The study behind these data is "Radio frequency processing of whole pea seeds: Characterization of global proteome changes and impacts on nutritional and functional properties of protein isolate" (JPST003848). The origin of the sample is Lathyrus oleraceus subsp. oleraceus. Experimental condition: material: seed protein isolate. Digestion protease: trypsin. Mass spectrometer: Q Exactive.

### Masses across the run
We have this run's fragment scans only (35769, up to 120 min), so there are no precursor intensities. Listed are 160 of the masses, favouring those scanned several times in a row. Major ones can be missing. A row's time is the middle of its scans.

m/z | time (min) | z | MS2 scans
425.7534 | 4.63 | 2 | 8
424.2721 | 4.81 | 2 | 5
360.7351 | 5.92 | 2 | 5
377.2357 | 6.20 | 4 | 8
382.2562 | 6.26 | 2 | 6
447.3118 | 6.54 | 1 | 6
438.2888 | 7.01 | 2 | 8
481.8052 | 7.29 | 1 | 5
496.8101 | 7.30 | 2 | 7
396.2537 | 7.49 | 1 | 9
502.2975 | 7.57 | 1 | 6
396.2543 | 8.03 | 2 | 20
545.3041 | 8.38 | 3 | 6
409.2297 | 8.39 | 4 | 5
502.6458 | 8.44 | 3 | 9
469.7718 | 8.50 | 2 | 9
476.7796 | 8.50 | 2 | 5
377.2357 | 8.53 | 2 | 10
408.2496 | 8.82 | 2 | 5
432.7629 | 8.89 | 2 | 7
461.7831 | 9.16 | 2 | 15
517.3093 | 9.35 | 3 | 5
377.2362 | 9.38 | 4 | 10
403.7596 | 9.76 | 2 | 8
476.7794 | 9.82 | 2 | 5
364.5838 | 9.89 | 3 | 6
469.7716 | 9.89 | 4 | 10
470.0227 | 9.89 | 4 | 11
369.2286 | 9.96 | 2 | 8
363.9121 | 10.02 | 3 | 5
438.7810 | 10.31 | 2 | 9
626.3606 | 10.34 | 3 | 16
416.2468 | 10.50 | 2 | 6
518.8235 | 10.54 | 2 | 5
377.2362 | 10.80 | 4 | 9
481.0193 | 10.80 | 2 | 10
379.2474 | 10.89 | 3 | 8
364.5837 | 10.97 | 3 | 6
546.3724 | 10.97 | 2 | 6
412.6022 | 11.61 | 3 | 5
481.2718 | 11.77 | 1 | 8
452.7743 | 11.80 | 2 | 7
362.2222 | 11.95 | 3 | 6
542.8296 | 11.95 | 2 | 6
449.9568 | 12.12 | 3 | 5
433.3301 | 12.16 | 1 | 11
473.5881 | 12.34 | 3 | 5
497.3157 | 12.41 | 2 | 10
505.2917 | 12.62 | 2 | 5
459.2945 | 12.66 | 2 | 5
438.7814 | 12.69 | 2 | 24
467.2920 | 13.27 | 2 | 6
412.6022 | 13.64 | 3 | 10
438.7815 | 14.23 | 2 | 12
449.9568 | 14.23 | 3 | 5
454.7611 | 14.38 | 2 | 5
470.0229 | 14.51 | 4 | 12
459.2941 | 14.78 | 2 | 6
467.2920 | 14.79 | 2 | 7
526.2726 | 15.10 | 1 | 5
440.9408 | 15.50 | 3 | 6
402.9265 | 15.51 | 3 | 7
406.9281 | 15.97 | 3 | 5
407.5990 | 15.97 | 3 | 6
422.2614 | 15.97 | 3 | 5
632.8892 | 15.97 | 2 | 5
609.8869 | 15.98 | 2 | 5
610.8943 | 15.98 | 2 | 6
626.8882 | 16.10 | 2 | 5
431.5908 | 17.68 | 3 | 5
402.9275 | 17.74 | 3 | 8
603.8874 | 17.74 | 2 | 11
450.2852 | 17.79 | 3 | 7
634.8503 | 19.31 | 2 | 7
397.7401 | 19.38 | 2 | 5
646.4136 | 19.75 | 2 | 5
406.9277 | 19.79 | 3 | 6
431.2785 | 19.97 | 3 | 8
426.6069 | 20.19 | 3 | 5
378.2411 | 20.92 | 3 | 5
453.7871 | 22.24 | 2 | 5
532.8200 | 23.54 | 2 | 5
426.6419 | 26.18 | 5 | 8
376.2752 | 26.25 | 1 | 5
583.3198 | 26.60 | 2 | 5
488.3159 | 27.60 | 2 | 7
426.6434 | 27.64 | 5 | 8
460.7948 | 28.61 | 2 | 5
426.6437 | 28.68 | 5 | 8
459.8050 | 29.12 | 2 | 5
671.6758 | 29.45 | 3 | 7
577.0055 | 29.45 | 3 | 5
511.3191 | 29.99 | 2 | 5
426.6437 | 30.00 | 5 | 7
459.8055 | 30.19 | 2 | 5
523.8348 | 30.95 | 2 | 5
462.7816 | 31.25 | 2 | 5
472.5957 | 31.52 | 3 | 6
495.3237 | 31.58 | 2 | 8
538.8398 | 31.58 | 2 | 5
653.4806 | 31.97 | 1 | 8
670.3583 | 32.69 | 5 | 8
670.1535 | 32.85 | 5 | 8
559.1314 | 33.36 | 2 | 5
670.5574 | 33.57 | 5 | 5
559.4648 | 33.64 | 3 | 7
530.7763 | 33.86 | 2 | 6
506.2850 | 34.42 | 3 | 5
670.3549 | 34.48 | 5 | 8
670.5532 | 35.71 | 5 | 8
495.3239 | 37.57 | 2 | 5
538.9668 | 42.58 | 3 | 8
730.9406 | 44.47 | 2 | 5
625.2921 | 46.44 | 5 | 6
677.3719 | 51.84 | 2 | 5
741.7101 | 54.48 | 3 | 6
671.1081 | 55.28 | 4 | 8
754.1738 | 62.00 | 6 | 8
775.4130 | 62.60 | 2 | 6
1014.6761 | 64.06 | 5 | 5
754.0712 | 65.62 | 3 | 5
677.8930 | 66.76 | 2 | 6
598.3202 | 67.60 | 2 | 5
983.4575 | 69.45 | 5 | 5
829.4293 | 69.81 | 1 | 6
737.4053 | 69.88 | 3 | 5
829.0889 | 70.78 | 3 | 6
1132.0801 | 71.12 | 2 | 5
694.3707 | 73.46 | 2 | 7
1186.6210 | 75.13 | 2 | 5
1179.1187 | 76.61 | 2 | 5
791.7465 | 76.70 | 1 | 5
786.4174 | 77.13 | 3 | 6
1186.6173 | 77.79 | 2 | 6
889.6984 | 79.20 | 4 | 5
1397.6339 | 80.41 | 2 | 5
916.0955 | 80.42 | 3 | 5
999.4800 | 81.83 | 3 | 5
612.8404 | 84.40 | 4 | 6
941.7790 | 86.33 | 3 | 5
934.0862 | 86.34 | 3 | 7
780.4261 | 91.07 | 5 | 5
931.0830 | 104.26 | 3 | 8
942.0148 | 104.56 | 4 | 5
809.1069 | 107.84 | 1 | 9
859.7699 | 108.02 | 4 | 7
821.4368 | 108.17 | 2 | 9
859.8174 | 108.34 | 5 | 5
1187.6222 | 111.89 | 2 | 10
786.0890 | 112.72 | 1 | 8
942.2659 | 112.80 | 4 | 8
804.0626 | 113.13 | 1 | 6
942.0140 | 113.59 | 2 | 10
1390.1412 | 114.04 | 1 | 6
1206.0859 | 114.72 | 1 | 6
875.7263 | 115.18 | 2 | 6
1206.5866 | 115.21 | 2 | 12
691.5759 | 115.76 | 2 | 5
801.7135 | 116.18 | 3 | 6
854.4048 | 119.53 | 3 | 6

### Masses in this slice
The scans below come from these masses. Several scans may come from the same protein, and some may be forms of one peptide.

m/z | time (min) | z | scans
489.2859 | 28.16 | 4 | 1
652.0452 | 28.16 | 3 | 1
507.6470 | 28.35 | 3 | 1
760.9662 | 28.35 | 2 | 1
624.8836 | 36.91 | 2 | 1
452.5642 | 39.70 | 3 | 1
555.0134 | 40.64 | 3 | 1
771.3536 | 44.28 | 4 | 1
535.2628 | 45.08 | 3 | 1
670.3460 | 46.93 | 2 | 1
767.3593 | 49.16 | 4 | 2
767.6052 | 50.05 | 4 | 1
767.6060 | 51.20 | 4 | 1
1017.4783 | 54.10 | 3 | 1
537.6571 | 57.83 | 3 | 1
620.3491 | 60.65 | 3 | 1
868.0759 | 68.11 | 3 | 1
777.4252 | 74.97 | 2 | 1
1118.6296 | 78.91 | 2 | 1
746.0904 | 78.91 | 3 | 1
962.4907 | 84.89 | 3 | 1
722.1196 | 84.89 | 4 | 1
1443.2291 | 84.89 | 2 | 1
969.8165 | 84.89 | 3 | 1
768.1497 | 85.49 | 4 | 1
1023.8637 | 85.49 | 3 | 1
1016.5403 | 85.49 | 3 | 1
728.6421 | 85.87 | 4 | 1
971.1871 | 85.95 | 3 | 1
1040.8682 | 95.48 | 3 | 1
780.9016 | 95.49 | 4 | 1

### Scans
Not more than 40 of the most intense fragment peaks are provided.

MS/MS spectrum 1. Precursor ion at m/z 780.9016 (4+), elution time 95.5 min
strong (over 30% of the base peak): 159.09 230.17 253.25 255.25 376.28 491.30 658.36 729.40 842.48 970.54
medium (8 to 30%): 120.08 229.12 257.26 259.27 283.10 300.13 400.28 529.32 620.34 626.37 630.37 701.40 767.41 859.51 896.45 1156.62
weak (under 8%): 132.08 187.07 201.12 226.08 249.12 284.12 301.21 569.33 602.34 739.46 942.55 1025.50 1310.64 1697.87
Putative peptide: [TMT6plex]-AVEEAIQWLEGNQLGEVEEFEDK[TMT6plex] (confident, 99%)
Source protein: Heat shock protein hsp70 (hsp70, Q40980)
Fragment annotation:
y_1 +K[TMT6plex]	376.28
y_2 +D	491.30
y_3 +E	620.34
y_4 +F	767.41
y_5 +E	896.45
y_6 +E	1025.50
y_9 +GEV	1310.64
b_1 +[TMT6plex]-A	301.21
b_2 +V	400.28
b_3 +E	529.32
b_4 +E	658.36
b_5 +A	729.40
b_6 +I	842.48
b_7 +Q	970.54
b_8 +W	1156.62
b_13	1697.87
y_3-H2O	602.34
a_4	630.37
a_5	701.40
a_7	942.55
int. EG	187.07
int. VE-CO	201.12
int. VE	229.12
int. GNQ	300.13
immonium F	120.08
immonium W	159.09
whole tag	230.17

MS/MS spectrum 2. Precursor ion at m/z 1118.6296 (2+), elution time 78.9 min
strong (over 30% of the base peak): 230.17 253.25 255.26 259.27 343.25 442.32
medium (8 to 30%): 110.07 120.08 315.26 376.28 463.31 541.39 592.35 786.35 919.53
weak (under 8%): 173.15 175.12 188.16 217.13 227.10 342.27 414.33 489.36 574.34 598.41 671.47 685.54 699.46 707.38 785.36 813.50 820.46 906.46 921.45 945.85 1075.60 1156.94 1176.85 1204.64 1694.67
Putative peptide: [TMT6plex]-IVVGTNFDEIVLDESK[TMT6plex] (confident, 99%)
Source protein: Protein disulfide-isomerase (KIW84_057702, A0A9D4X3V5)
Fragment annotation:
y_1 +K[TMT6plex]	376.28
y_2 +S	463.31
y_3 +E	592.35
y_4 +D	707.38
y_5 +L	820.46
y_6 +V	919.53
b_1 +[TMT6plex]-I	343.25
b_2 +V	442.32
b_3 +V	541.39
b_4 +G	598.41
b_5 +T	699.46
b_6 +N	813.50
b_8 +FD	1075.60
b_9 +E	1204.64
y_3-H2O	574.34
a_1	315.26
a_2	414.33
a_5	671.47
immonium F	120.08
whole tag	230.17

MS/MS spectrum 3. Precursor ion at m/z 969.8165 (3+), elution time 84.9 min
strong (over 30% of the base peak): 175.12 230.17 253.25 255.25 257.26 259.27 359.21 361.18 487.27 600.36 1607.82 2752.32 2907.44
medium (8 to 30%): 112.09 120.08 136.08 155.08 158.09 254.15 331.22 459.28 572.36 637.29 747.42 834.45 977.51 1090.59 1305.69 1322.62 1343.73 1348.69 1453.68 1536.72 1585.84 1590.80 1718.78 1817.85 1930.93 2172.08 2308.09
Putative peptide: [TMT6plex]-EQIFSTYSDNQPGVLIQVFEGER with a sodium ion in place of a proton (+21.982 Da) (unlocalised) (probable, 90%)
Source protein: Heat shock protein hsp70 (hsp70, Q40980)
Fragment annotation:
y_1 +R	175.12
y_3 +GE	361.18
y_5 +FE	637.29
y_8 +IQV	977.51
y_9 +L	1090.59
y_12 +PGV	1343.73
y_14 +NQ	1585.84
y_20	2308.09
b_1 +[TMT6plex]-E	359.21
b_2 +Q	487.27
b_3 +I	600.36
b_4 +F	747.42
b_5 +S	834.45
b_9	1322.62
b_13	1718.78
b_14 +V	1817.85
b_15 +L	1930.93
b_17 +IQ	2172.08
y_1-NH3	158.09
a_1	331.22
a_2	459.28
a_3	572.36
parent	2907.44
int. PG	155.08
int. PGV	254.15
immonium R-NH3	112.09
immonium F	120.08
immonium Y	136.08
whole tag	230.17

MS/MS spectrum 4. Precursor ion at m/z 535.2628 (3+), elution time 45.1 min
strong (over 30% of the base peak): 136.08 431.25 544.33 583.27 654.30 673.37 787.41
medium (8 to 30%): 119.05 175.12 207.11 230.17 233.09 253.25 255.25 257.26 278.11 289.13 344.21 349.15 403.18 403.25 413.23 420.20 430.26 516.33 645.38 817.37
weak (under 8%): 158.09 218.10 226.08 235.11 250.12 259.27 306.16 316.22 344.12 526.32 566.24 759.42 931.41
Putative peptide: [TMT6plex]-NSLENYAYNMR (confident, 99%)
Source protein: Heat shock protein hsp70 (hsp70, Q40980)
Fragment annotation:
y_1 +R	175.12
y_2 +M	306.16
y_3 +N	420.20
y_4 +Y	583.27
y_5 +A	654.30
y_6 +Y	817.37
y_7 +N	931.41
b_1 +[TMT6plex]-N	344.21
b_2 +S	431.25
b_3 +L	544.33
b_4 +E	673.37
b_5 +N	787.41
y_1-NH3	158.09
y_2-NH3	289.13
y_3-NH3	403.18
y_4-NH3	566.24
b_2-H2O	413.23
b_3-H2O	526.32
a_1	316.22
a_2	403.25
a_3	516.33
a_4	645.38
a_5	759.42
int. YA-CO	207.11
int. YA	235.11
int. NY-CO	250.12
int. NY	278.11
int. NYA	349.15
immonium Y	136.08
whole tag	230.17

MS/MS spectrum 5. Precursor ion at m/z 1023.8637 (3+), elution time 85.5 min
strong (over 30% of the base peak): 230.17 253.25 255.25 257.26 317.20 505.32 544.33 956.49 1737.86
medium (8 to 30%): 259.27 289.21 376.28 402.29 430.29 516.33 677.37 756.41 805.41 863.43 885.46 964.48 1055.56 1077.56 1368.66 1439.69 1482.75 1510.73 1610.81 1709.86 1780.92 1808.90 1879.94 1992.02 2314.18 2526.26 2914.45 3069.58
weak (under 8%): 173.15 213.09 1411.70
Putative peptide: unknown

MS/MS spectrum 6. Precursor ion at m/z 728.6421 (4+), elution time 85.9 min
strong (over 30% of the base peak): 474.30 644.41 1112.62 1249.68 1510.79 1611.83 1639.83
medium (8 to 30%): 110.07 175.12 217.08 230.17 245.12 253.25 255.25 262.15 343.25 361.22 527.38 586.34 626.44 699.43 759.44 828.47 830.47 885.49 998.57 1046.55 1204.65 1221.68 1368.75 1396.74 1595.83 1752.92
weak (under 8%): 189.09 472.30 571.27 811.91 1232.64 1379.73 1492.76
Putative peptide: [TMT6plex]-IENIEGLNHFNEILSEADGIIVSR (confident, 99%)
Source protein: Pyruvate kinase (KIW84_064783, A0A9D5A6L6)
Fragment annotation:
y_1 +R	175.12
y_2 +S	262.15
y_3 +V	361.22
y_4 +I	474.30
y_6 +GI	644.41
y_7 +D	759.44
y_8 +A	830.47
y_10 +SE	1046.55
b_1 +[TMT6plex]-I	343.25
b_2 +E	472.30
b_3 +N	586.34
b_4 +I	699.43
b_5 +E	828.47
b_6 +G	885.49
b_7 +L	998.57
b_8 +N	1112.62
b_9 +H	1249.68
b_10 +F	1396.74
b_11 +N	1510.79
b_12 +E	1639.83
b_13 +I	1752.92
y_2-NH3	245.12
b_9-NH3	1232.64
b_10-NH3	1379.73
b_12-NH3²⁺	811.91
a_9	1221.68
a_10	1368.75
a_12	1611.83
int. SE-CO	189.09
int. SE	217.08
immonium H	110.07
whole tag	230.17

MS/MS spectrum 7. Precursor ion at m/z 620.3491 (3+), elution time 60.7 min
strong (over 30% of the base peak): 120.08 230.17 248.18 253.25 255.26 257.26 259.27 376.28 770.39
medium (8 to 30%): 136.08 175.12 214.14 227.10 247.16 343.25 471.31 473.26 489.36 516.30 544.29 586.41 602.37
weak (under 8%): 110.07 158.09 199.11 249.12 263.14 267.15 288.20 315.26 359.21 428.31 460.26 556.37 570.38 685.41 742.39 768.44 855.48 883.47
Putative peptide: [TMT6plex]-ENAPEIFENPIK[TMT6plex] (confident, 98%)
Source protein: Protein disulfide-isomerase (KIW84_057702, A0A9D4X3V5)
Fragment annotation:
y_1 +K[TMT6plex]	376.28
y_2 +I	489.36
y_3 +P	586.41
b_1 +[TMT6plex]-E	359.21
b_2 +N	473.26
b_3 +A	544.29
b_5 +PE	770.39
b_6 +I	883.47
a_3	516.30
a_5	742.39
a_6	855.48
immonium F	120.08
whole tag	230.17

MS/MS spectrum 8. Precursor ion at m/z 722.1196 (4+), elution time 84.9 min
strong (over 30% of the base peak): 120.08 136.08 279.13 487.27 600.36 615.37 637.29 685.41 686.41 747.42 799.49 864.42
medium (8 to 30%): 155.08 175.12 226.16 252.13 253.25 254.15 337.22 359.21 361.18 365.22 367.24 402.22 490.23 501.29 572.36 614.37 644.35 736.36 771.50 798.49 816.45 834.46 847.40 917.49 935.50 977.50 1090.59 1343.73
Relative to scan 3, this peptide measures about 21.98 Da lighter. The peaks in common include that scan's b_4, b_5, y_1, y_3, y_5, y_8, y_9 and y_12.
Putative peptide: [TMT6plex]-EQIFSTYSDNQPGVLIQVFEGER (confident, 99%)
Source protein: Heat shock protein hsp70 (hsp70, Q40980)
Fragment annotation:
y_1 +R	175.12
y_3 +GE	361.18
y_4 +E	490.23
y_5 +F	637.29
y_6 +V	736.36
y_7 +Q	864.42
y_8 +I	977.50
y_9 +L	1090.59
y_12 +PGV	1343.73
b_1 +[TMT6plex]-E	359.21
b_2 +Q	487.27
b_3 +I	600.36
b_4 +F	747.42
b_5 +S	834.46
b_6 +T	935.50
y_7-NH3	847.40
b_5-H2O	816.45
b_6-H2O	917.49
a_3	572.36
int. PG	155.08
int. PGV	254.15
int. PGVL	367.24
immonium F	120.08
immonium Y	136.08

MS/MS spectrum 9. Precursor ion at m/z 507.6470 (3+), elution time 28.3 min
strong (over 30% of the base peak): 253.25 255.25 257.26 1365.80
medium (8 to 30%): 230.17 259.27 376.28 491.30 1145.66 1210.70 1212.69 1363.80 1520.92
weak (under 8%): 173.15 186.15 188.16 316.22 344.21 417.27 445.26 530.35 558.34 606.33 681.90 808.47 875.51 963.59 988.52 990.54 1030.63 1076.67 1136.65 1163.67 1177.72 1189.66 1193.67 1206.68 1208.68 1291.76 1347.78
Putative peptide: [TMT6plex]-NTIK[TMT6plex]DDK[TMT6plex] (probable, 90%)
Source protein: Heat shock protein hsp70 (hsp70, Q40980)
Fragment annotation:
y_1 +K[TMT6plex]	376.28
y_2 +D	491.30
y_3 +D	606.33
y_4 +K[TMT6plex]	963.59
y_5 +I	1076.67
y_6 +T	1177.72
b_1 +[TMT6plex]-N	344.21
b_2 +T	445.26
b_3 +I	558.34
b_5 +K[TMT6plex]D	1030.63
b_6 +D	1145.66
a_1	316.22
a_2	417.27
a_3	530.35
parent	1520.92
whole tag	230.17

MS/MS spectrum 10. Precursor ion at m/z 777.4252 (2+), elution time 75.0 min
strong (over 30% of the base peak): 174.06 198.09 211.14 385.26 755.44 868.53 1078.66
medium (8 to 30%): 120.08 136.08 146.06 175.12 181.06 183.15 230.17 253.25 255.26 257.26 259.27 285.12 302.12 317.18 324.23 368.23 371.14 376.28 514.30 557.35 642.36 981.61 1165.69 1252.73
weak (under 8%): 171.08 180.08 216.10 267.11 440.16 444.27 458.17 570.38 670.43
Putative peptide: [Acetyl]-MQSSPLLLQEPIR (confident, 99%)
Source protein: Pyruvate kinase (KIW84_064783, A0A9D5A6L6)
Fragment annotation:
y_1 +R	175.12
y_3 +PI	385.26
y_4 +E	514.30
y_5 +Q	642.36
y_6 +L	755.44
y_7 +L	868.53
y_8 +L	981.61
y_9 +P	1078.66
y_10 +S	1165.69
y_11 +S	1252.73
b_1 +[Acetyl]-M	174.06
b_2 +Q	302.12
y_3-NH3	368.23
b_3-H2O	371.14
b_4-H2O	458.17
a_1	146.06
int. PL-CO	183.15
int. QS-H2O	198.09
int. PL	211.14
int. QS	216.10
int. PLL	324.23

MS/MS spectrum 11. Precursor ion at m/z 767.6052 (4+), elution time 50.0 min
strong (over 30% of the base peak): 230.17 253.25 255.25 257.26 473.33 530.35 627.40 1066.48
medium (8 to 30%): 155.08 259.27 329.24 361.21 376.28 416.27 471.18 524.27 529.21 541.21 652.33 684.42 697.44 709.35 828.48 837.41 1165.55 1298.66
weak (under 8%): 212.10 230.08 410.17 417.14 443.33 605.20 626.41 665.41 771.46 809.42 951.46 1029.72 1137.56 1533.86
Putative peptide: [TMT6plex]-MYQGGAGGDVPM[Oxidation]GDGMPGGGSN[Deamidated]GSGPGPK[TMT6plex] (unlikely, 35%); or [TMT6plex]-MYQGGAGGDVPMGDGM[Oxidation]PGGGSN[Deamidated]GSGPGPK[TMT6plex] (unlikely, 30%); or [TMT6plex]-MYQGGAGGDVPMGDGMP[Oxidation]GGGSN[Deamidated]GSGPGPK[TMT6plex] (unlikely, 15%); or [TMT6plex]-MYQGGAGGDVP[Oxidation]MGDGMPGGGSN[Deamidated]GSGPGPK[TMT6plex] (unlikely, 10%)
The fragments leave the site open.
Source protein: Heat shock protein hsp70 (hsp70, Q40980)
Fragment annotation (top candidate):
y_1 +K[TMT6plex]	376.28
y_2 +P	473.33
y_3 +G	530.35
y_4 +P	627.40
y_5 +G	684.42
y_6 +S	771.46
y_7 +G	828.48
y_13	1298.66
b_1 +[TMT6plex]-M	361.21
b_2 +Y	524.27
b_3 +Q	652.33
b_4 +G	709.35
b_6 +GA	837.41
b_8 +GG	951.46
b_9 +D	1066.48
b_10 +V	1165.55
a_6	809.42
a_10	1137.56
int. PG	155.08
int. PGG	212.10
int. GGD	230.08
int. PM[Oxidation]GD	417.14
int. PGGGSN[Deamidated]	471.18
int. PM[Oxidation]GDGM	605.20
whole tag	230.17

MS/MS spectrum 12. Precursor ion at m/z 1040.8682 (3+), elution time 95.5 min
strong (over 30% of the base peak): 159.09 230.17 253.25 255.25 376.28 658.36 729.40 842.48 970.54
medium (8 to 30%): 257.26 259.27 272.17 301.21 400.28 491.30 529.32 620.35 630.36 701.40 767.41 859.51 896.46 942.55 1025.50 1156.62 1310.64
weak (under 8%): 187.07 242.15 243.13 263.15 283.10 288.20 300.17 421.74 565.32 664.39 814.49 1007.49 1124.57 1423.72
Same neutral mass as scan 1, at another charge and at about the same time. Shared peaks include scan 1's b_8, y_1, y_2, y_3, y_4, y_5, y_6 and y_9.
Putative peptide: [TMT6plex]-AVEEAIQWLEGNQLGEVEEFEDK[TMT6plex] (confident, 99%)
Source protein: Heat shock protein hsp70 (hsp70, Q40980)
Fragment annotation:
y_1 +K[TMT6plex]	376.28
y_2 +D	491.30
y_3 +E	620.35
y_4 +F	767.41
y_5 +E	896.46
y_6 +E	1025.50
y_7 +V	1124.57
y_9 +GE	1310.64
y_10 +L	1423.72
b_1 +[TMT6plex]-A	301.21
b_2 +V	400.28
b_3 +E	529.32
b_4 +E	658.36
b_5 +A	729.40
b_6 +I	842.48
b_7 +Q	970.54
b_8 +W	1156.62
y_6-H2O	1007.49
a_4	630.36
a_5	701.40
a_6	814.49
a_7	942.55
int. EG	187.07
int. IQ	242.15
int. LE	243.13
int. WL-CO	272.17
int. WL	300.17
immonium W	159.09
whole tag	230.17

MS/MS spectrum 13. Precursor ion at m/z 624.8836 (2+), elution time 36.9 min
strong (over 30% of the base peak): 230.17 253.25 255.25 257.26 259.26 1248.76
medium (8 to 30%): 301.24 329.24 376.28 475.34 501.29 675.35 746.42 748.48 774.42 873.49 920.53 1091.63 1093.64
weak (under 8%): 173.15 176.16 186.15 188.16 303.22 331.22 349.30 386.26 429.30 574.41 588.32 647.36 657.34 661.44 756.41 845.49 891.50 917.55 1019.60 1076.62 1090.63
Putative peptide: [TMT6plex]-VGDSSVVK[TMT6plex] (confident, 99%)
Source protein: Pyruvate kinase (KIW84_064783, A0A9D5A6L6)
Fragment annotation:
y_1 +K[TMT6plex]	376.28
y_2 +V	475.34
y_3 +V	574.41
y_4 +S	661.44
y_5 +S	748.48
y_7 +GD	920.53
b_1 +[TMT6plex]-V	329.24
b_2 +G	386.26
b_3 +D	501.29
b_4 +S	588.32
b_5 +S	675.35
b_6 +V	774.42
b_7 +V	873.49
y_6-H2O	845.49
b_5-H2O	657.34
b_6-H2O	756.41
a_1	301.24
a_5	647.36
a_6	746.42
parent	1248.76
whole tag	230.17

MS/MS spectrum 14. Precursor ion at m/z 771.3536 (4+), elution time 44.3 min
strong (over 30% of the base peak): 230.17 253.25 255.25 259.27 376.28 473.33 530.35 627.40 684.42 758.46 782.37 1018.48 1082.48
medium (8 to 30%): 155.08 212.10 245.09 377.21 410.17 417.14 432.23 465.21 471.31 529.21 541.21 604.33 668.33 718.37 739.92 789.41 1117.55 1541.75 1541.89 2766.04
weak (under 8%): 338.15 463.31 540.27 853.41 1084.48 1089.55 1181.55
Putative peptide: [TMT6plex]-M[Oxidation]YQGGAGGDVPM[Oxidation]GDGMPGGGSNGSGPGPK[TMT6plex] (possible, 45%); or [TMT6plex]-M[Oxidation]YQGGAGGDVPMGDGM[Oxidation]PGGGSNGSGPGPK[TMT6plex] (possible, 45%)
The fragments leave the site open.
Source protein: Heat shock protein hsp70 (hsp70, Q40980)
Fragment annotation (top candidate):
y_1 +K[TMT6plex]	376.28
y_2 +P	473.33
y_3 +G	530.35
y_4 +P	627.40
y_5 +G	684.42
b_1 +[TMT6plex]-M[Oxidation]	377.21
b_2 +Y	540.27
b_3 +Q	668.33
b_5 +GG	782.37
b_6 +A	853.41
b_9 +GGD	1082.48
b_10 +V	1181.55
b_3-CH4SO	604.33
b_5-CH4SO	718.37
b_6-CH4SO	789.41
b_9-CH4SO	1018.48
b_10-CH4SO	1117.55
int. PGG	212.10
int. PM[Oxidation]GD	417.14
whole tag	230.17

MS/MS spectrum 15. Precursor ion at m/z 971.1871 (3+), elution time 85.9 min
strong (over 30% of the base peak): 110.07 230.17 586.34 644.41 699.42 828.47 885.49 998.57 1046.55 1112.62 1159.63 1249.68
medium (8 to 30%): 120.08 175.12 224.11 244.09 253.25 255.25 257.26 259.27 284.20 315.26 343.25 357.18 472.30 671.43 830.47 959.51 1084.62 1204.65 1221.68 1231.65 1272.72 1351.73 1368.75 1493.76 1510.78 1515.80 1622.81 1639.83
Same neutral mass as scan 6, at another charge and at about the same time. The peaks in common include scan 6's b_8, b_9, b_11, b_12, y_1, y_6, y_8 and y_10.
Putative peptide: [TMT6plex]-IENIEGLNHFNEILSEADGIIVSR (confident, 99%)
Source protein: Pyruvate kinase (KIW84_064783, A0A9D5A6L6)
Fragment annotation:
y_1 +R	175.12
y_6	644.41
y_8 +AD	830.47
y_9 +E	959.51
y_10 +S	1046.55
y_11 +L	1159.63
y_12 +I	1272.72
y_14 +NE	1515.80
b_1 +[TMT6plex]-I	343.25
b_2 +E	472.30
b_3 +N	586.34
b_4 +I	699.42
b_5 +E	828.47
b_6 +G	885.49
b_7 +L	998.57
b_8 +N	1112.62
b_9 +H	1249.68
b_11 +FN	1510.78
b_12 +E	1639.83
b_11-NH3	1493.76
b_12-NH3	1622.81
a_1	315.26
a_4	671.43
a_8	1084.62
a_9	1221.68
int. EN	244.09
int. GII	284.20
int. ENI	357.18
immonium H	110.07
immonium F	120.08
whole tag	230.17

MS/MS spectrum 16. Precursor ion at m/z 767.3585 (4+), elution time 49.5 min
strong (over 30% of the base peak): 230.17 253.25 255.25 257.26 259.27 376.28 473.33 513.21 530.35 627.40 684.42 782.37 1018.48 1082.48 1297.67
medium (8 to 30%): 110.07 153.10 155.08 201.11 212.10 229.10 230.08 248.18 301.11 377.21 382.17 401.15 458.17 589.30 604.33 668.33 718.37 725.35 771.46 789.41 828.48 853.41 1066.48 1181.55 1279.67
Putative peptide: [TMT6plex]-M[Oxidation]YQGGAGGDVPMGDGMPGGGSNGSGPGPK[TMT6plex] (confident, 99%)
Source protein: Heat shock protein hsp70 (hsp70, Q40980)
Fragment annotation:
y_1 +K[TMT6plex]	376.28
y_2 +P	473.33
y_3 +G	530.35
y_4 +P	627.40
y_5 +G	684.42
y_6 +S	771.46
y_7 +G	828.48
y_13	1297.67
b_1 +[TMT6plex]-M[Oxidation]	377.21
b_3 +YQ	668.33
b_4 +G	725.35
b_5 +G	782.37
b_6 +A	853.41
b_9 +GGD	1082.48
b_10 +V	1181.55
y_13-H2O	1279.67
b_3-CH4SO	604.33
b_5-CH4SO	718.37
b_6-CH4SO	789.41
b_9-CH4SO	1018.48
int. PG	155.08
int. PM-CO	201.11
int. PGG	212.10
int. PM	229.10
int. GGD	230.08
int. AGGD	301.11
int. PMGD	401.15
int. PMGDG	458.17
whole tag	230.17

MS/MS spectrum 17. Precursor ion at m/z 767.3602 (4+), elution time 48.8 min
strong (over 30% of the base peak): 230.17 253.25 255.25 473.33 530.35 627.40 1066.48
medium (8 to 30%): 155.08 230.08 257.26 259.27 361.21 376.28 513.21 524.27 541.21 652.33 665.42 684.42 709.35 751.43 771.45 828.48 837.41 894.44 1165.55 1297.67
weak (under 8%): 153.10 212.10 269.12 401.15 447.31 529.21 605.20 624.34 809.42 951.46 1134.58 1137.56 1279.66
The same precursor as scan 16. A modification may sit on another residue here, which would move the fragments between the two sites. The peaks in common include that scan's y_1, y_2, y_3, y_4, y_5, y_6, y_7 and y_13.
Putative peptide: [TMT6plex]-MYQGGAGGDVPM[Oxidation]GDGMPGGGSNGSGPGPK[TMT6plex] (possible, 55%); or [TMT6plex]-MYQGGAGGDVPMGDGM[Oxidation]PGGGSNGSGPGPK[TMT6plex] (possible, 40%)
The fragments leave the site open.
Source protein: Heat shock protein hsp70 (hsp70, Q40980)
Fragment annotation (top candidate):
y_1 +K[TMT6plex]	376.28
y_2 +P	473.33
y_3 +G	530.35
y_4 +P	627.40
y_5 +G	684.42
y_6 +S	771.45
y_7 +G	828.48
y_13	1297.67
b_1 +[TMT6plex]-M	361.21
b_2 +Y	524.27
b_3 +Q	652.33
b_4 +G	709.35
b_6 +GA	837.41
b_7 +G	894.44
b_8 +G	951.46
b_9 +D	1066.48
b_10 +V	1165.55
y_13-H2O	1279.66
a_3	624.34
a_6	809.42
a_10	1137.56
int. PG	155.08
int. PGG	212.10
int. GGD	230.08
int. PGGG	269.12
int. DGMP	401.15
int. PM[Oxidation]GDGM	605.20
whole tag	230.17

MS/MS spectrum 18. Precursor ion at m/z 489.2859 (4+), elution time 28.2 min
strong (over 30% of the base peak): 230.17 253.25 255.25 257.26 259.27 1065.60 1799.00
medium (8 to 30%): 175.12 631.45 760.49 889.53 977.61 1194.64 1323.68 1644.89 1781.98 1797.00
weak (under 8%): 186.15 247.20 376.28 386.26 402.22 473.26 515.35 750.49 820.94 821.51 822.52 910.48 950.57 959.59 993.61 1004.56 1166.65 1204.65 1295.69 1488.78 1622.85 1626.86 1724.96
Putative peptide: [TMT6plex]-YK[TMT6plex]AEDEEVK[TMT6plex]R (confident, 99%)
Source protein: Heat shock protein hsp70 (hsp70, Q40980)
Fragment annotation:
y_1 +R	175.12
y_3 +VK[TMT6plex]	631.45
y_4 +E	760.49
y_5 +E	889.53
y_6 +D	1004.56
y_8 +AE	1204.65
y_8³⁺	402.22
b_2 +[TMT6plex]-YK[TMT6plex]	750.49
b_4 +AE	950.57
b_5 +D	1065.60
b_6 +E	1194.64
b_7 +E	1323.68
y_2-NH3	515.35
a_6	1166.65
a_7	1295.69
whole tag	230.17

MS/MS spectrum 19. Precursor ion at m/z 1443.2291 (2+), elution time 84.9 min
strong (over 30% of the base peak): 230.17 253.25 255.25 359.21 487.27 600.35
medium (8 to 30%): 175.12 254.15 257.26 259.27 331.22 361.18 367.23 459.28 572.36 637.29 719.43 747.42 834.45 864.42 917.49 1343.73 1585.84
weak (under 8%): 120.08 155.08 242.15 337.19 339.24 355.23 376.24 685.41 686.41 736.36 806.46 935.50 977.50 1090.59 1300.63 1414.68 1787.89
The same neutral mass as scan 8, in a different charge state and at about the same time. Recurring here: scan 8's y_1, y_3, y_5, y_6, y_7, y_8, y_9 and y_12.
Putative peptide: [TMT6plex]-EQIFSTYSDNQPGVLIQVFEGER (confident, 99%)
Source protein: Heat shock protein hsp70 (hsp70, Q40980)
Fragment annotation:
y_1 +R	175.12
y_3 +GE	361.18
y_5 +FE	637.29
y_6 +V	736.36
y_7 +Q	864.42
y_8 +I	977.50
y_9 +L	1090.59
y_12 +PGV	1343.73
y_14 +NQ	1585.84
y_16 +SD	1787.89
b_1 +[TMT6plex]-E	359.21
b_2 +Q	487.27
b_3 +I	600.35
b_4 +F	747.42
b_5 +S	834.45
b_6 +T	935.50
b_9 +YSD	1300.63
b_10 +N	1414.68
b_6-H2O	917.49
a_1	331.22
a_2	459.28
a_3	572.36
a_4	719.43
a_5	806.46
int. PG	155.08
int. QI	242.15
int. PGV	254.15
int. LIQ	355.23
int. PGVL	367.23
immonium F	120.08
whole tag	230.17

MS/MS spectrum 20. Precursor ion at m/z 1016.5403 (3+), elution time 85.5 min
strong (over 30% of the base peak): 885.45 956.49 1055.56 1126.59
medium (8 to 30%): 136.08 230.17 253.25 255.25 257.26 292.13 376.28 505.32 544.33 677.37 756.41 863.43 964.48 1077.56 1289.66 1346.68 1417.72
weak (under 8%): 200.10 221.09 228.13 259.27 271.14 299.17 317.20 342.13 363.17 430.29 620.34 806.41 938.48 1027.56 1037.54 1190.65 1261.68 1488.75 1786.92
Putative peptide: [TMT6plex]-SINPDEAVAYGAAVQAAILTGEGDEK[TMT6plex] (confident, 99%)
Source protein: Heat shock protein hsp70 (hsp70, Q40980)
Fragment annotation:
y_1 +K[TMT6plex]	376.28
y_2 +E	505.32
y_3 +D	620.34
y_4 +G	677.37
y_5 +E	806.41
y_6 +G	863.43
y_7 +T	964.48
y_8 +L	1077.56
y_9 +I	1190.65
y_10 +A	1261.68
b_1 +[TMT6plex]-S	317.20
b_2 +I	430.29
b_3 +N	544.33
b_5 +PD	756.41
b_6 +E	885.45
b_7 +A	956.49
b_8 +V	1055.56
b_9 +A	1126.59
b_10 +Y	1289.66
b_11 +G	1346.68
b_12 +A	1417.72
b_13 +A	1488.75
b_16 +VQA	1786.92
b_7-H2O	938.48
b_8-H2O	1037.54
a_8	1027.56
int. QA	200.10
int. YG	221.09
int. IN	228.13
int. QAA	271.14
int. AYG	292.13
int. AVQ	299.17
int. PDE	342.13
int. AYGA	363.17
immonium Y	136.08
whole tag	230.17

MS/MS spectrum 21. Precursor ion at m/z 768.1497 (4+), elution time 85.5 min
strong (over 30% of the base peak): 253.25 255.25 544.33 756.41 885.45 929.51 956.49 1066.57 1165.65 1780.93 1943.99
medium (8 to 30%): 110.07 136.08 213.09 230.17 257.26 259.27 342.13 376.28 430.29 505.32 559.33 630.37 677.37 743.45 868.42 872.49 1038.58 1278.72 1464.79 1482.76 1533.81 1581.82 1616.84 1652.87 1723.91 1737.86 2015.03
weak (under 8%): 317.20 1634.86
Compared with scan 20, the neutral mass is about 21.97 Da heavier. The peaks in common include that scan's b_2, b_3, b_5, b_6, b_7, y_1, y_2 and y_4.
Putative peptide: [TMT6plex]-SINPDEAVAYGAAVQAAILTGEGDEK[TMT6plex] plus a sodium ion in place of a proton (+21.982 Da), site not determined (probable, 90%)
Source protein: Heat shock protein hsp70 (hsp70, Q40980)
Fragment annotation:
y_1 +K[TMT6plex]	376.28
y_2 +E	505.32
y_4 +GD	677.37
y_12	1482.76
y_13 +V	1581.82
y_14 +A	1652.87
y_15 +A	1723.91
y_16 +G	1780.93
y_17 +Y	1943.99
y_18 +A	2015.03
b_1 +[TMT6plex]-S	317.20
b_2 +I	430.29
b_3 +N	544.33
b_5 +PD	756.41
b_6 +E	885.45
b_7 +A	956.49
y_14-H2O	1634.86
b_6-NH3	868.42
int. PD	213.09
int. PDE	342.13
immonium Y	136.08
whole tag	230.17

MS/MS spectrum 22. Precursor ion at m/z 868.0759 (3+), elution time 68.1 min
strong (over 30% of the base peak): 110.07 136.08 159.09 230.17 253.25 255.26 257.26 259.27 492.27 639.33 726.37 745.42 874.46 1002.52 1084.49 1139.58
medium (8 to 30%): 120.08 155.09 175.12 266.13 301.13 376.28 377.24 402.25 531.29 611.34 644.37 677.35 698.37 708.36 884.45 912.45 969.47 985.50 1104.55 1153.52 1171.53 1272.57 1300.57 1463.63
Putative peptide: [TMT6plex]-FDFSWGDSEYHQETLENLR (confident, 99%)
Source protein: Pyruvate kinase (KIW84_064783, A0A9D5A6L6)
Fragment annotation:
y_1 +R	175.12
y_3 +NL	402.25
y_4 +E	531.29
y_5 +L	644.37
y_6 +T	745.42
y_7 +E	874.46
y_8 +Q	1002.52
y_9 +H	1139.58
b_1 +[TMT6plex]-F	377.24
b_2 +D	492.27
b_3 +F	639.33
b_4 +S	726.37
b_5 +W	912.45
b_6 +G	969.47
b_7 +D	1084.49
b_8 +S	1171.53
b_9 +E	1300.57
b_10 +Y	1463.63
y_8-NH3	985.50
b_4-H2O	708.36
b_8-H2O	1153.52
a_3	611.34
a_4	698.37
a_5	884.45
a_9	1272.57
int. HQ	266.13
int. YH	301.13
immonium H	110.07
immonium F	120.08
immonium Y	136.08
immonium W	159.09
whole tag	230.17

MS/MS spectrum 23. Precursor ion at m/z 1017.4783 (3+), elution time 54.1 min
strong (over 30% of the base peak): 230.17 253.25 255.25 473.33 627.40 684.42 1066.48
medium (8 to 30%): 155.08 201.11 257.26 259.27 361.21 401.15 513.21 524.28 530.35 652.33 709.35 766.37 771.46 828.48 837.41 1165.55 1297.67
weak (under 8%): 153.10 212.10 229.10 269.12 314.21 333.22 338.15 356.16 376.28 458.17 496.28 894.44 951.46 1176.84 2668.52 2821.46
Relative to scan 16, the neutral mass is about 15.99 Da lighter. The peaks in common include scan 16's y_1, y_2, y_3, y_4, y_5, y_6, y_7 and y_13. Shifted by that mass: that scan's b_1 to 361.21, b_3 to 652.33, b_4 to 709.35, b_5 to 766.37, b_6 to 837.41.
Putative peptide: [TMT6plex]-MYQGGAGGDVPMGDGMPGGGSNGSGPGPK[TMT6plex] (confident, 99%)
Source protein: Heat shock protein hsp70 (hsp70, Q40980)
Fragment annotation:
y_1 +K[TMT6plex]	376.28
y_2 +P	473.33
y_3 +G	530.35
y_4 +P	627.40
y_4²⁺	314.21
y_5 +G	684.42
y_6 +S	771.46
y_7 +G	828.48
y_13	1297.67
b_1 +[TMT6plex]-M	361.21
b_2 +Y	524.28
b_3 +Q	652.33
b_4 +G	709.35
b_5 +G	766.37
b_6 +A	837.41
b_7 +G	894.44
b_8 +G	951.46
b_9 +D	1066.48
b_10 +V	1165.55
a_1	333.22
a_2	496.28
int. PG	155.08
int. PM-CO	201.11
int. PGG	212.10
int. PM	229.10
int. PGGG	269.12
int. PGGGS	356.16
int. PMGD	401.15
int. PMGDG	458.17
whole tag	230.17

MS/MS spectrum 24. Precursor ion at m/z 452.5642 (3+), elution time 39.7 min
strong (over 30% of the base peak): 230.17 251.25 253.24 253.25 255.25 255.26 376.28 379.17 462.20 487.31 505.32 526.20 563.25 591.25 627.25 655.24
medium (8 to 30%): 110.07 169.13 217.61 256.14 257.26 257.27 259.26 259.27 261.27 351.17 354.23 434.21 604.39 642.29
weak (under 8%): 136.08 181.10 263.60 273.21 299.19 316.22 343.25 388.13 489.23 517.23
Putative peptide: [+229.1629]-C[+45.9877]M[+15.9949]EPVEK[+229.1629] (probable, 90%)
Source protein: Heat shock protein hsp70 (hsp70, Q40980)
Fragment annotation:
y_1 +K[+229.1629]	376.28
y_2 +E	505.32
y_3 +V	604.39
b_1 +[+229.1629]-C[+45.9877]	379.17
b_2 +M[+15.9949]	526.20
b_3 +E	655.24
y_2-H2O	487.31
b_2-CH4SO	462.20
b_3-CH4SO	591.25
a_1	351.17
a_3	627.25
whole tag	230.17

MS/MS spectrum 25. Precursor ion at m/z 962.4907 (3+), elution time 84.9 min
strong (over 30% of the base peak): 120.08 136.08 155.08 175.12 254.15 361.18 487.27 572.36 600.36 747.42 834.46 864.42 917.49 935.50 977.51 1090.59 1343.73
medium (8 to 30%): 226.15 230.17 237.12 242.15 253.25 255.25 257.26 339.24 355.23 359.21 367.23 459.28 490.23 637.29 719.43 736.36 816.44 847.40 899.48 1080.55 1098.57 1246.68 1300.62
The same neutral mass as scan 8, in a different charge state and at about the same time. Shared peaks include scan 8's y_3, y_4, y_5, y_6, y_7, y_8, y_9 and y_12.
Putative peptide: [TMT6plex]-EQIFSTYSDNQPGVLIQVFEGER (confident, 99%)
Source protein: Heat shock protein hsp70 (hsp70, Q40980)
Fragment annotation:
y_1 +R	175.12
y_3 +GE	361.18
y_4 +E	490.23
y_5 +F	637.29
y_6 +V	736.36
y_7 +Q	864.42
y_8 +I	977.51
y_9 +L	1090.59
y_11 +GV	1246.68
y_12 +P	1343.73
b_1 +[TMT6plex]-E	359.21
b_2 +Q	487.27
b_3 +I	600.36
b_4 +F	747.42
b_5 +S	834.46
b_6 +T	935.50
b_7 +Y	1098.57
b_9 +SD	1300.62
y_7-NH3	847.40
b_5-H2O	816.44
b_6-H2O	917.49
b_7-H2O	1080.55
a_2	459.28
a_3	572.36
a_4	719.43
int. PG	155.08
int. QI	242.15
int. PGV	254.15
int. LIQ	355.23
int. PGVL	367.23
immonium F	120.08
immonium Y	136.08
whole tag	230.17

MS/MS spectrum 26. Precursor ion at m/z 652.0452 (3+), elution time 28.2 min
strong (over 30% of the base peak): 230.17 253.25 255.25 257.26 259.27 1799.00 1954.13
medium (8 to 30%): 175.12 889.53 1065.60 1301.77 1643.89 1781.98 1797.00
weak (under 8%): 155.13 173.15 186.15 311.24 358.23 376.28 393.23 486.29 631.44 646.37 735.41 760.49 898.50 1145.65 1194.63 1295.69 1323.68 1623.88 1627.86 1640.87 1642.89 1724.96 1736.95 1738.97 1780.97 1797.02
The same neutral mass as scan 18, at another charge and at about the same time. The peaks in common include scan 18's b_5, b_6, b_7, y_1, y_3, y_4 and y_5.
Putative peptide: [TMT6plex]-YK[TMT6plex]AEDEEVK[TMT6plex]R (probable, 90%)
Source protein: Heat shock protein hsp70 (hsp70, Q40980)
Fragment annotation:
y_1 +R	175.12
y_3 +VK[TMT6plex]	631.44
y_4 +E	760.49
y_5 +E	889.53
b_1 +[TMT6plex]-Y	393.23
b_5	1065.60
b_6 +E	1194.63
b_7 +E	1323.68
a_7	1295.69
parent-NH3³⁺	646.37
parent	1954.13
whole tag	230.17

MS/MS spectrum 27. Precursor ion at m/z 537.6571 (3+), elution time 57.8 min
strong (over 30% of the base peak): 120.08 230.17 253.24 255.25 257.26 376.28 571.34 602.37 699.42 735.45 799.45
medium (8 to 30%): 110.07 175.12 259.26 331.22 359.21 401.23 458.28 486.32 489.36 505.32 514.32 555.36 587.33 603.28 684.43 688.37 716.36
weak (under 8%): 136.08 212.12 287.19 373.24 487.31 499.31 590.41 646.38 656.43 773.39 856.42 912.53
Putative peptide: [TMT6plex]-GNLGIDLPPEK[TMT6plex] (confident, 99%)
Source protein: Pyruvate kinase (KIW84_064783, A0A9D5A6L6)
Fragment annotation:
y_1 +K[TMT6plex]	376.28
y_2 +E	505.32
y_3 +P	602.37
y_4 +P	699.42
b_1 +[TMT6plex]-G	287.19
b_2 +N	401.23
b_3 +L	514.32
b_4 +G	571.34
b_5 +I	684.43
b_6 +D	799.45
b_7 +L	912.53
y_2-H2O	487.31
a_2	373.24
a_3	486.32
a_5	656.43
whole tag	230.17

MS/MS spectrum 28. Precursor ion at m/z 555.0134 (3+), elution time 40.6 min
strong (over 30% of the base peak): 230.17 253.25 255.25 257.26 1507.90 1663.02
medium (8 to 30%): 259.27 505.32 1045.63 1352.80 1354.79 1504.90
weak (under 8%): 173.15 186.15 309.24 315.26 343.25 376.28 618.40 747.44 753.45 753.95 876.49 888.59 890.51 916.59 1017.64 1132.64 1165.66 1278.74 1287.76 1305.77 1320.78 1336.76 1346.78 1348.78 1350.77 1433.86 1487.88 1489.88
Putative peptide: [TMT6plex]-LSK[TMT6plex]EEIEK[TMT6plex] (probable, 90%)
Source protein: Heat shock protein hsp70 (hsp70, Q40980)
Fragment annotation:
y_1 +K[TMT6plex]	376.28
y_2 +E	505.32
y_3 +I	618.40
y_4 +E	747.44
y_5 +E	876.49
y_7 +SK[TMT6plex]	1320.78
b_1 +[TMT6plex]-L	343.25
b_4 +SK[TMT6plex]E	916.59
b_5 +E	1045.63
b_7 +IE	1287.76
a_1	315.26
a_4	888.59
a_5	1017.64
parent	1663.02
whole tag	230.17

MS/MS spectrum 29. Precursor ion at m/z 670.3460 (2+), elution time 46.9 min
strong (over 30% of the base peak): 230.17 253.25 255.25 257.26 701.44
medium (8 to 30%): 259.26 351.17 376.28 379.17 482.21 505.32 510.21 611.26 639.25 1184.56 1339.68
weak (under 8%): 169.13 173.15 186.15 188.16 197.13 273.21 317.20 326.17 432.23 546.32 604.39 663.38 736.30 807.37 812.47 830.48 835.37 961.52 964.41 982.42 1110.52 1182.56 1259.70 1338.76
Compared with scan 24, this peptide measures about 15.99 Da lighter. Shared peaks include scan 24's b_1, y_1, y_2 and y_3. Shifted by that mass: scan 24's b_2 to 510.21, b_3 to 639.25.
Putative peptide: [+229.1629]-C[+45.9877]MEPVEK[+229.1629] (probable, 90%)
Source protein: Heat shock protein hsp70 (hsp70, Q40980)
Fragment annotation:
y_1 +K[+229.1629]	376.28
y_2 +E	505.32
y_3 +V	604.39
y_4 +P	701.44
y_5 +E	830.48
y_6 +M	961.52
b_1 +[+229.1629]-C[+45.9877]	379.17
b_2 +M	510.21
b_3 +E	639.25
b_4 +P	736.30
b_5 +V	835.37
b_6 +E	964.41
y_5-H2O	812.47
a_1	351.17
a_2	482.21
a_3	611.26
a_5	807.37
parent	1339.68
int. EPV	326.17
whole tag	230.17

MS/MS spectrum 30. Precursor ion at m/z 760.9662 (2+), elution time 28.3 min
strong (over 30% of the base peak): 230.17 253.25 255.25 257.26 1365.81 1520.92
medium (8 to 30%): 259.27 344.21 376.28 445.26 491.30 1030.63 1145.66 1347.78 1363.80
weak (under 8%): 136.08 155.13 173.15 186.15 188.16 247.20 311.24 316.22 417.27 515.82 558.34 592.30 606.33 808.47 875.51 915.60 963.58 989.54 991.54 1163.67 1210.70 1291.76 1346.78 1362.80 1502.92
The same neutral mass as scan 9, in a different charge state and at about the same time. The peaks in common include scan 9's b_2, b_3, b_5, b_6, y_1, y_2, y_3 and y_4.
Putative peptide: [TMT6plex]-NTIK[TMT6plex]DDK[TMT6plex] (confident, 99%)
Source protein: Heat shock protein hsp70 (hsp70, Q40980)
Fragment annotation:
y_1 +K[TMT6plex]	376.28
y_2 +D	491.30
y_3 +D	606.33
y_4 +K[TMT6plex]	963.58
b_1 +[TMT6plex]-N	344.21
b_2 +T	445.26
b_3 +I	558.34
b_4 +K[TMT6plex]	915.60
b_5 +D	1030.63
b_5²⁺	515.82
b_6 +D	1145.66
a_1	316.22
a_2	417.27
parent	1520.92
whole tag	230.17

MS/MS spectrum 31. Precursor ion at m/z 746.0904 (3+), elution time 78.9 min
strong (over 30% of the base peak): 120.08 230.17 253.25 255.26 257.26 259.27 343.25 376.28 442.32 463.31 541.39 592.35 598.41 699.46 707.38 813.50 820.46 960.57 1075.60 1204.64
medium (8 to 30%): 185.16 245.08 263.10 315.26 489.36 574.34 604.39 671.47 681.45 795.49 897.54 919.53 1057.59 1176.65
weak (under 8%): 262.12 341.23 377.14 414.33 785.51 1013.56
The same neutral mass as scan 2, at another charge and at about the same time. Shared peaks include scan 2's b_8, b_9, y_1, y_2, y_3, y_4, y_5 and y_6.
Putative peptide: [TMT6plex]-IVVGTNFDEIVLDESK[TMT6plex] (confident, 99%)
Source protein: Protein disulfide-isomerase (KIW84_057702, A0A9D4X3V5)
Fragment annotation:
y_1 +K[TMT6plex]	376.28
y_2 +S	463.31
y_3 +E	592.35
y_4 +D	707.38
y_5 +L	820.46
y_6 +V	919.53
b_1 +[TMT6plex]-I	343.25
b_2 +V	442.32
b_3 +V	541.39
b_4 +G	598.41
b_5 +T	699.46
b_6 +N	813.50
b_7 +F	960.57
b_8 +D	1075.60
b_9 +E	1204.64
y_3-H2O	574.34
b_5-H2O	681.45
b_6-H2O	795.49
b_8-H2O	1057.59
a_1	315.26
a_2	414.33
a_5	671.47
a_6	785.51
a_9	1176.65
int. DE	245.08
int. NF	262.12
int. FD	263.10
int. NFD	377.14
immonium F	120.08
whole tag	230.17

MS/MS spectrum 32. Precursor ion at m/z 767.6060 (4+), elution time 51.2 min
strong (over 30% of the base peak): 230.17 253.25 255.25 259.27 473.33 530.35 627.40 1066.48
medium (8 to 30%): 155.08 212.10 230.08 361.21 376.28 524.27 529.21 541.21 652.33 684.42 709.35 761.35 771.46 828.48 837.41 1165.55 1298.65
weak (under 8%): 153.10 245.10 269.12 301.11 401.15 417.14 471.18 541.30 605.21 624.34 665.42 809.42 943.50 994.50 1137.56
Putative peptide: [TMT6plex]-MYQGGAGGDVPM[Oxidation]GDGMPGGGSN[Deamidated]GSGPGPK[TMT6plex] (unlikely, 35%); or [TMT6plex]-MYQGGAGGDVPMGDGM[Oxidation]PGGGSN[Deamidated]GSGPGPK[TMT6plex] (unlikely, 30%); or [TMT6plex]-MYQGGAGGDVPMGDGMP[Oxidation]GGGSN[Deamidated]GSGPGPK[TMT6plex] (unlikely, 25%); or [TMT6plex]-MYQGGAGGDVP[Oxidation]MGDGMPGGGSN[Deamidated]GSGPGPK[TMT6plex] (unlikely, 10%)
The fragments leave the site open.
Source protein: Heat shock protein hsp70 (hsp70, Q40980)
Fragment annotation (top candidate):
y_1 +K[TMT6plex]	376.28
y_2 +P	473.33
y_3 +G	530.35
y_4 +P	627.40
y_5 +G	684.42
y_6 +S	771.46
y_7 +G	828.48
y_8 +N[Deamidated]	943.50
y_13	1298.65
b_1 +[TMT6plex]-M	361.21
b_2 +Y	524.27
b_3 +Q	652.33
b_4 +G	709.35
b_6 +GA	837.41
b_9 +GGD	1066.48
b_10 +V	1165.55
a_3	624.34
a_6	809.42
a_10	1137.56
int. PG	155.08
int. PGG	212.10
int. GGD	230.08
int. PM[Oxidation]	245.10
int. PGGG	269.12
int. AGGD	301.11
int. DGMP	401.15
int. PM[Oxidation]GD	417.14
int. PGGGSN[Deamidated]	471.18
int. PM[Oxidation]GDGM	605.21
whole tag	230.17

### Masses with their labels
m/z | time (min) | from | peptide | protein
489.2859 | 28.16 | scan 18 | [TMT6plex]-YK[TMT6plex]AEDEEVK[TMT6plex]R | hsp70
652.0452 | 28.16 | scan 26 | [TMT6plex]-YK[TMT6plex]AEDEEVK[TMT6plex]R | hsp70
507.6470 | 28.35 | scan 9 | [TMT6plex]-NTIK[TMT6plex]DDK[TMT6plex] | hsp70
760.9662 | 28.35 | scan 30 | [TMT6plex]-NTIK[TMT6plex]DDK[TMT6plex] | hsp70
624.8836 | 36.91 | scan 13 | [TMT6plex]-VGDSSVVK[TMT6plex] | Pyruvate kinase (A0A9D5A6L6)
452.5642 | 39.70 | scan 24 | [+229.1629]-C[+45.9877]M[+15.9949]EPVEK[+229.1629] | hsp70
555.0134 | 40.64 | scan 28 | [TMT6plex]-LSK[TMT6plex]EEIEK[TMT6plex] | hsp70
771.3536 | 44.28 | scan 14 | [TMT6plex]-M[Oxidation]YQGGAGGDVPM[Oxidation]GDGMPGGGSNGSGPGPK[TMT6plex] (site uncertain) | hsp70
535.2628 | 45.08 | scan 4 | [TMT6plex]-NSLENYAYNMR | hsp70
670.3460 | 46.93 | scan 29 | [+229.1629]-C[+45.9877]MEPVEK[+229.1629] | hsp70
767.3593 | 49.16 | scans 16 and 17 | [TMT6plex]-M[Oxidation]YQGGAGGDVPMGDGMPGGGSNGSGPGPK[TMT6plex] | hsp70
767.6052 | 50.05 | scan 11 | [TMT6plex]-MYQGGAGGDVPM[Oxidation]GDGMPGGGSN[Deamidated]GSGPGPK[TMT6plex] (site uncertain) | hsp70
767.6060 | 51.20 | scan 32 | [TMT6plex]-MYQGGAGGDVPM[Oxidation]GDGMPGGGSN[Deamidated]GSGPGPK[TMT6plex] (site uncertain) | hsp70
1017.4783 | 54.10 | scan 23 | [TMT6plex]-MYQGGAGGDVPMGDGMPGGGSNGSGPGPK[TMT6plex] | hsp70
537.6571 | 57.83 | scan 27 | [TMT6plex]-GNLGIDLPPEK[TMT6plex] | Pyruvate kinase (A0A9D5A6L6)
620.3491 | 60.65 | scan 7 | [TMT6plex]-ENAPEIFENPIK[TMT6plex] | Protein disulfide-isomerase (A0A9D4X3V5)
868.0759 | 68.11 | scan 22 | [TMT6plex]-FDFSWGDSEYHQETLENLR | Pyruvate kinase (A0A9D5A6L6)
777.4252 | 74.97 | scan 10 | [Acetyl]-MQSSPLLLQEPIR | Pyruvate kinase (A0A9D5A6L6)
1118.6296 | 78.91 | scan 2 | [TMT6plex]-IVVGTNFDEIVLDESK[TMT6plex] | Protein disulfide-isomerase (A0A9D4X3V5)
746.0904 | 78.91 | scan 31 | [TMT6plex]-IVVGTNFDEIVLDESK[TMT6plex] | Protein disulfide-isomerase (A0A9D4X3V5)
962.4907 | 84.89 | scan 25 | [TMT6plex]-EQIFSTYSDNQPGVLIQVFEGER | hsp70
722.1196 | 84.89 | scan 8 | [TMT6plex]-EQIFSTYSDNQPGVLIQVFEGER | hsp70
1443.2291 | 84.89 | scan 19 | [TMT6plex]-EQIFSTYSDNQPGVLIQVFEGER | hsp70
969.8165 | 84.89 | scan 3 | [TMT6plex]-EQIFSTYSDNQPGVLIQVFEGER with a sodium ion in place of a proton (+21.982 Da) (unlocalised) | hsp70
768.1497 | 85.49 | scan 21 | [TMT6plex]-SINPDEAVAYGAAVQAAILTGEGDEK[TMT6plex] + a sodium ion in place of a proton (+21.982 Da) (site open) | hsp70
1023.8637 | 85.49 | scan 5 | no label | -
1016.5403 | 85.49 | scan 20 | [TMT6plex]-SINPDEAVAYGAAVQAAILTGEGDEK[TMT6plex] | hsp70
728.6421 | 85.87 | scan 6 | [TMT6plex]-IENIEGLNHFNEILSEADGIIVSR | Pyruvate kinase (A0A9D5A6L6)
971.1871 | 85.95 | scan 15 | [TMT6plex]-IENIEGLNHFNEILSEADGIIVSR | Pyruvate kinase (A0A9D5A6L6)
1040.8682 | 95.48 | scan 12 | [TMT6plex]-AVEEAIQWLEGNQLGEVEEFEDK[TMT6plex] | hsp70
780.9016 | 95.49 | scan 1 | [TMT6plex]-AVEEAIQWLEGNQLGEVEEFEDK[TMT6plex] | hsp70

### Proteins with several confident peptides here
- Scans 1, 3, 4, 8, 9, 11, 12, 14, 16, 17, 18, 19, 20, 21, 23, 24, 25, 26, 28, 29, 30 and 32: 9 peptides of Heat shock protein hsp70 (hsp70, Q40980). These scans cover residues 318-324, 367-392, 430-452, 515-522, 530-539, 545-562, 578-600 and 615-643 of its 648 residues.
- Scans 2, 7 and 31: 2 peptides of Protein disulfide-isomerase (KIW84_057702, A0A9D4X3V5). These scans cover residues 297-308 and 421-436 of its 568 residues.
- Scans 6, 10, 13, 15, 22 and 27: 5 peptides of Pyruvate kinase (KIW84_064783, A0A9D5A6L6). These scans cover residues 1-13, 59-77, 256-290 and 513-520 of its 526 residues.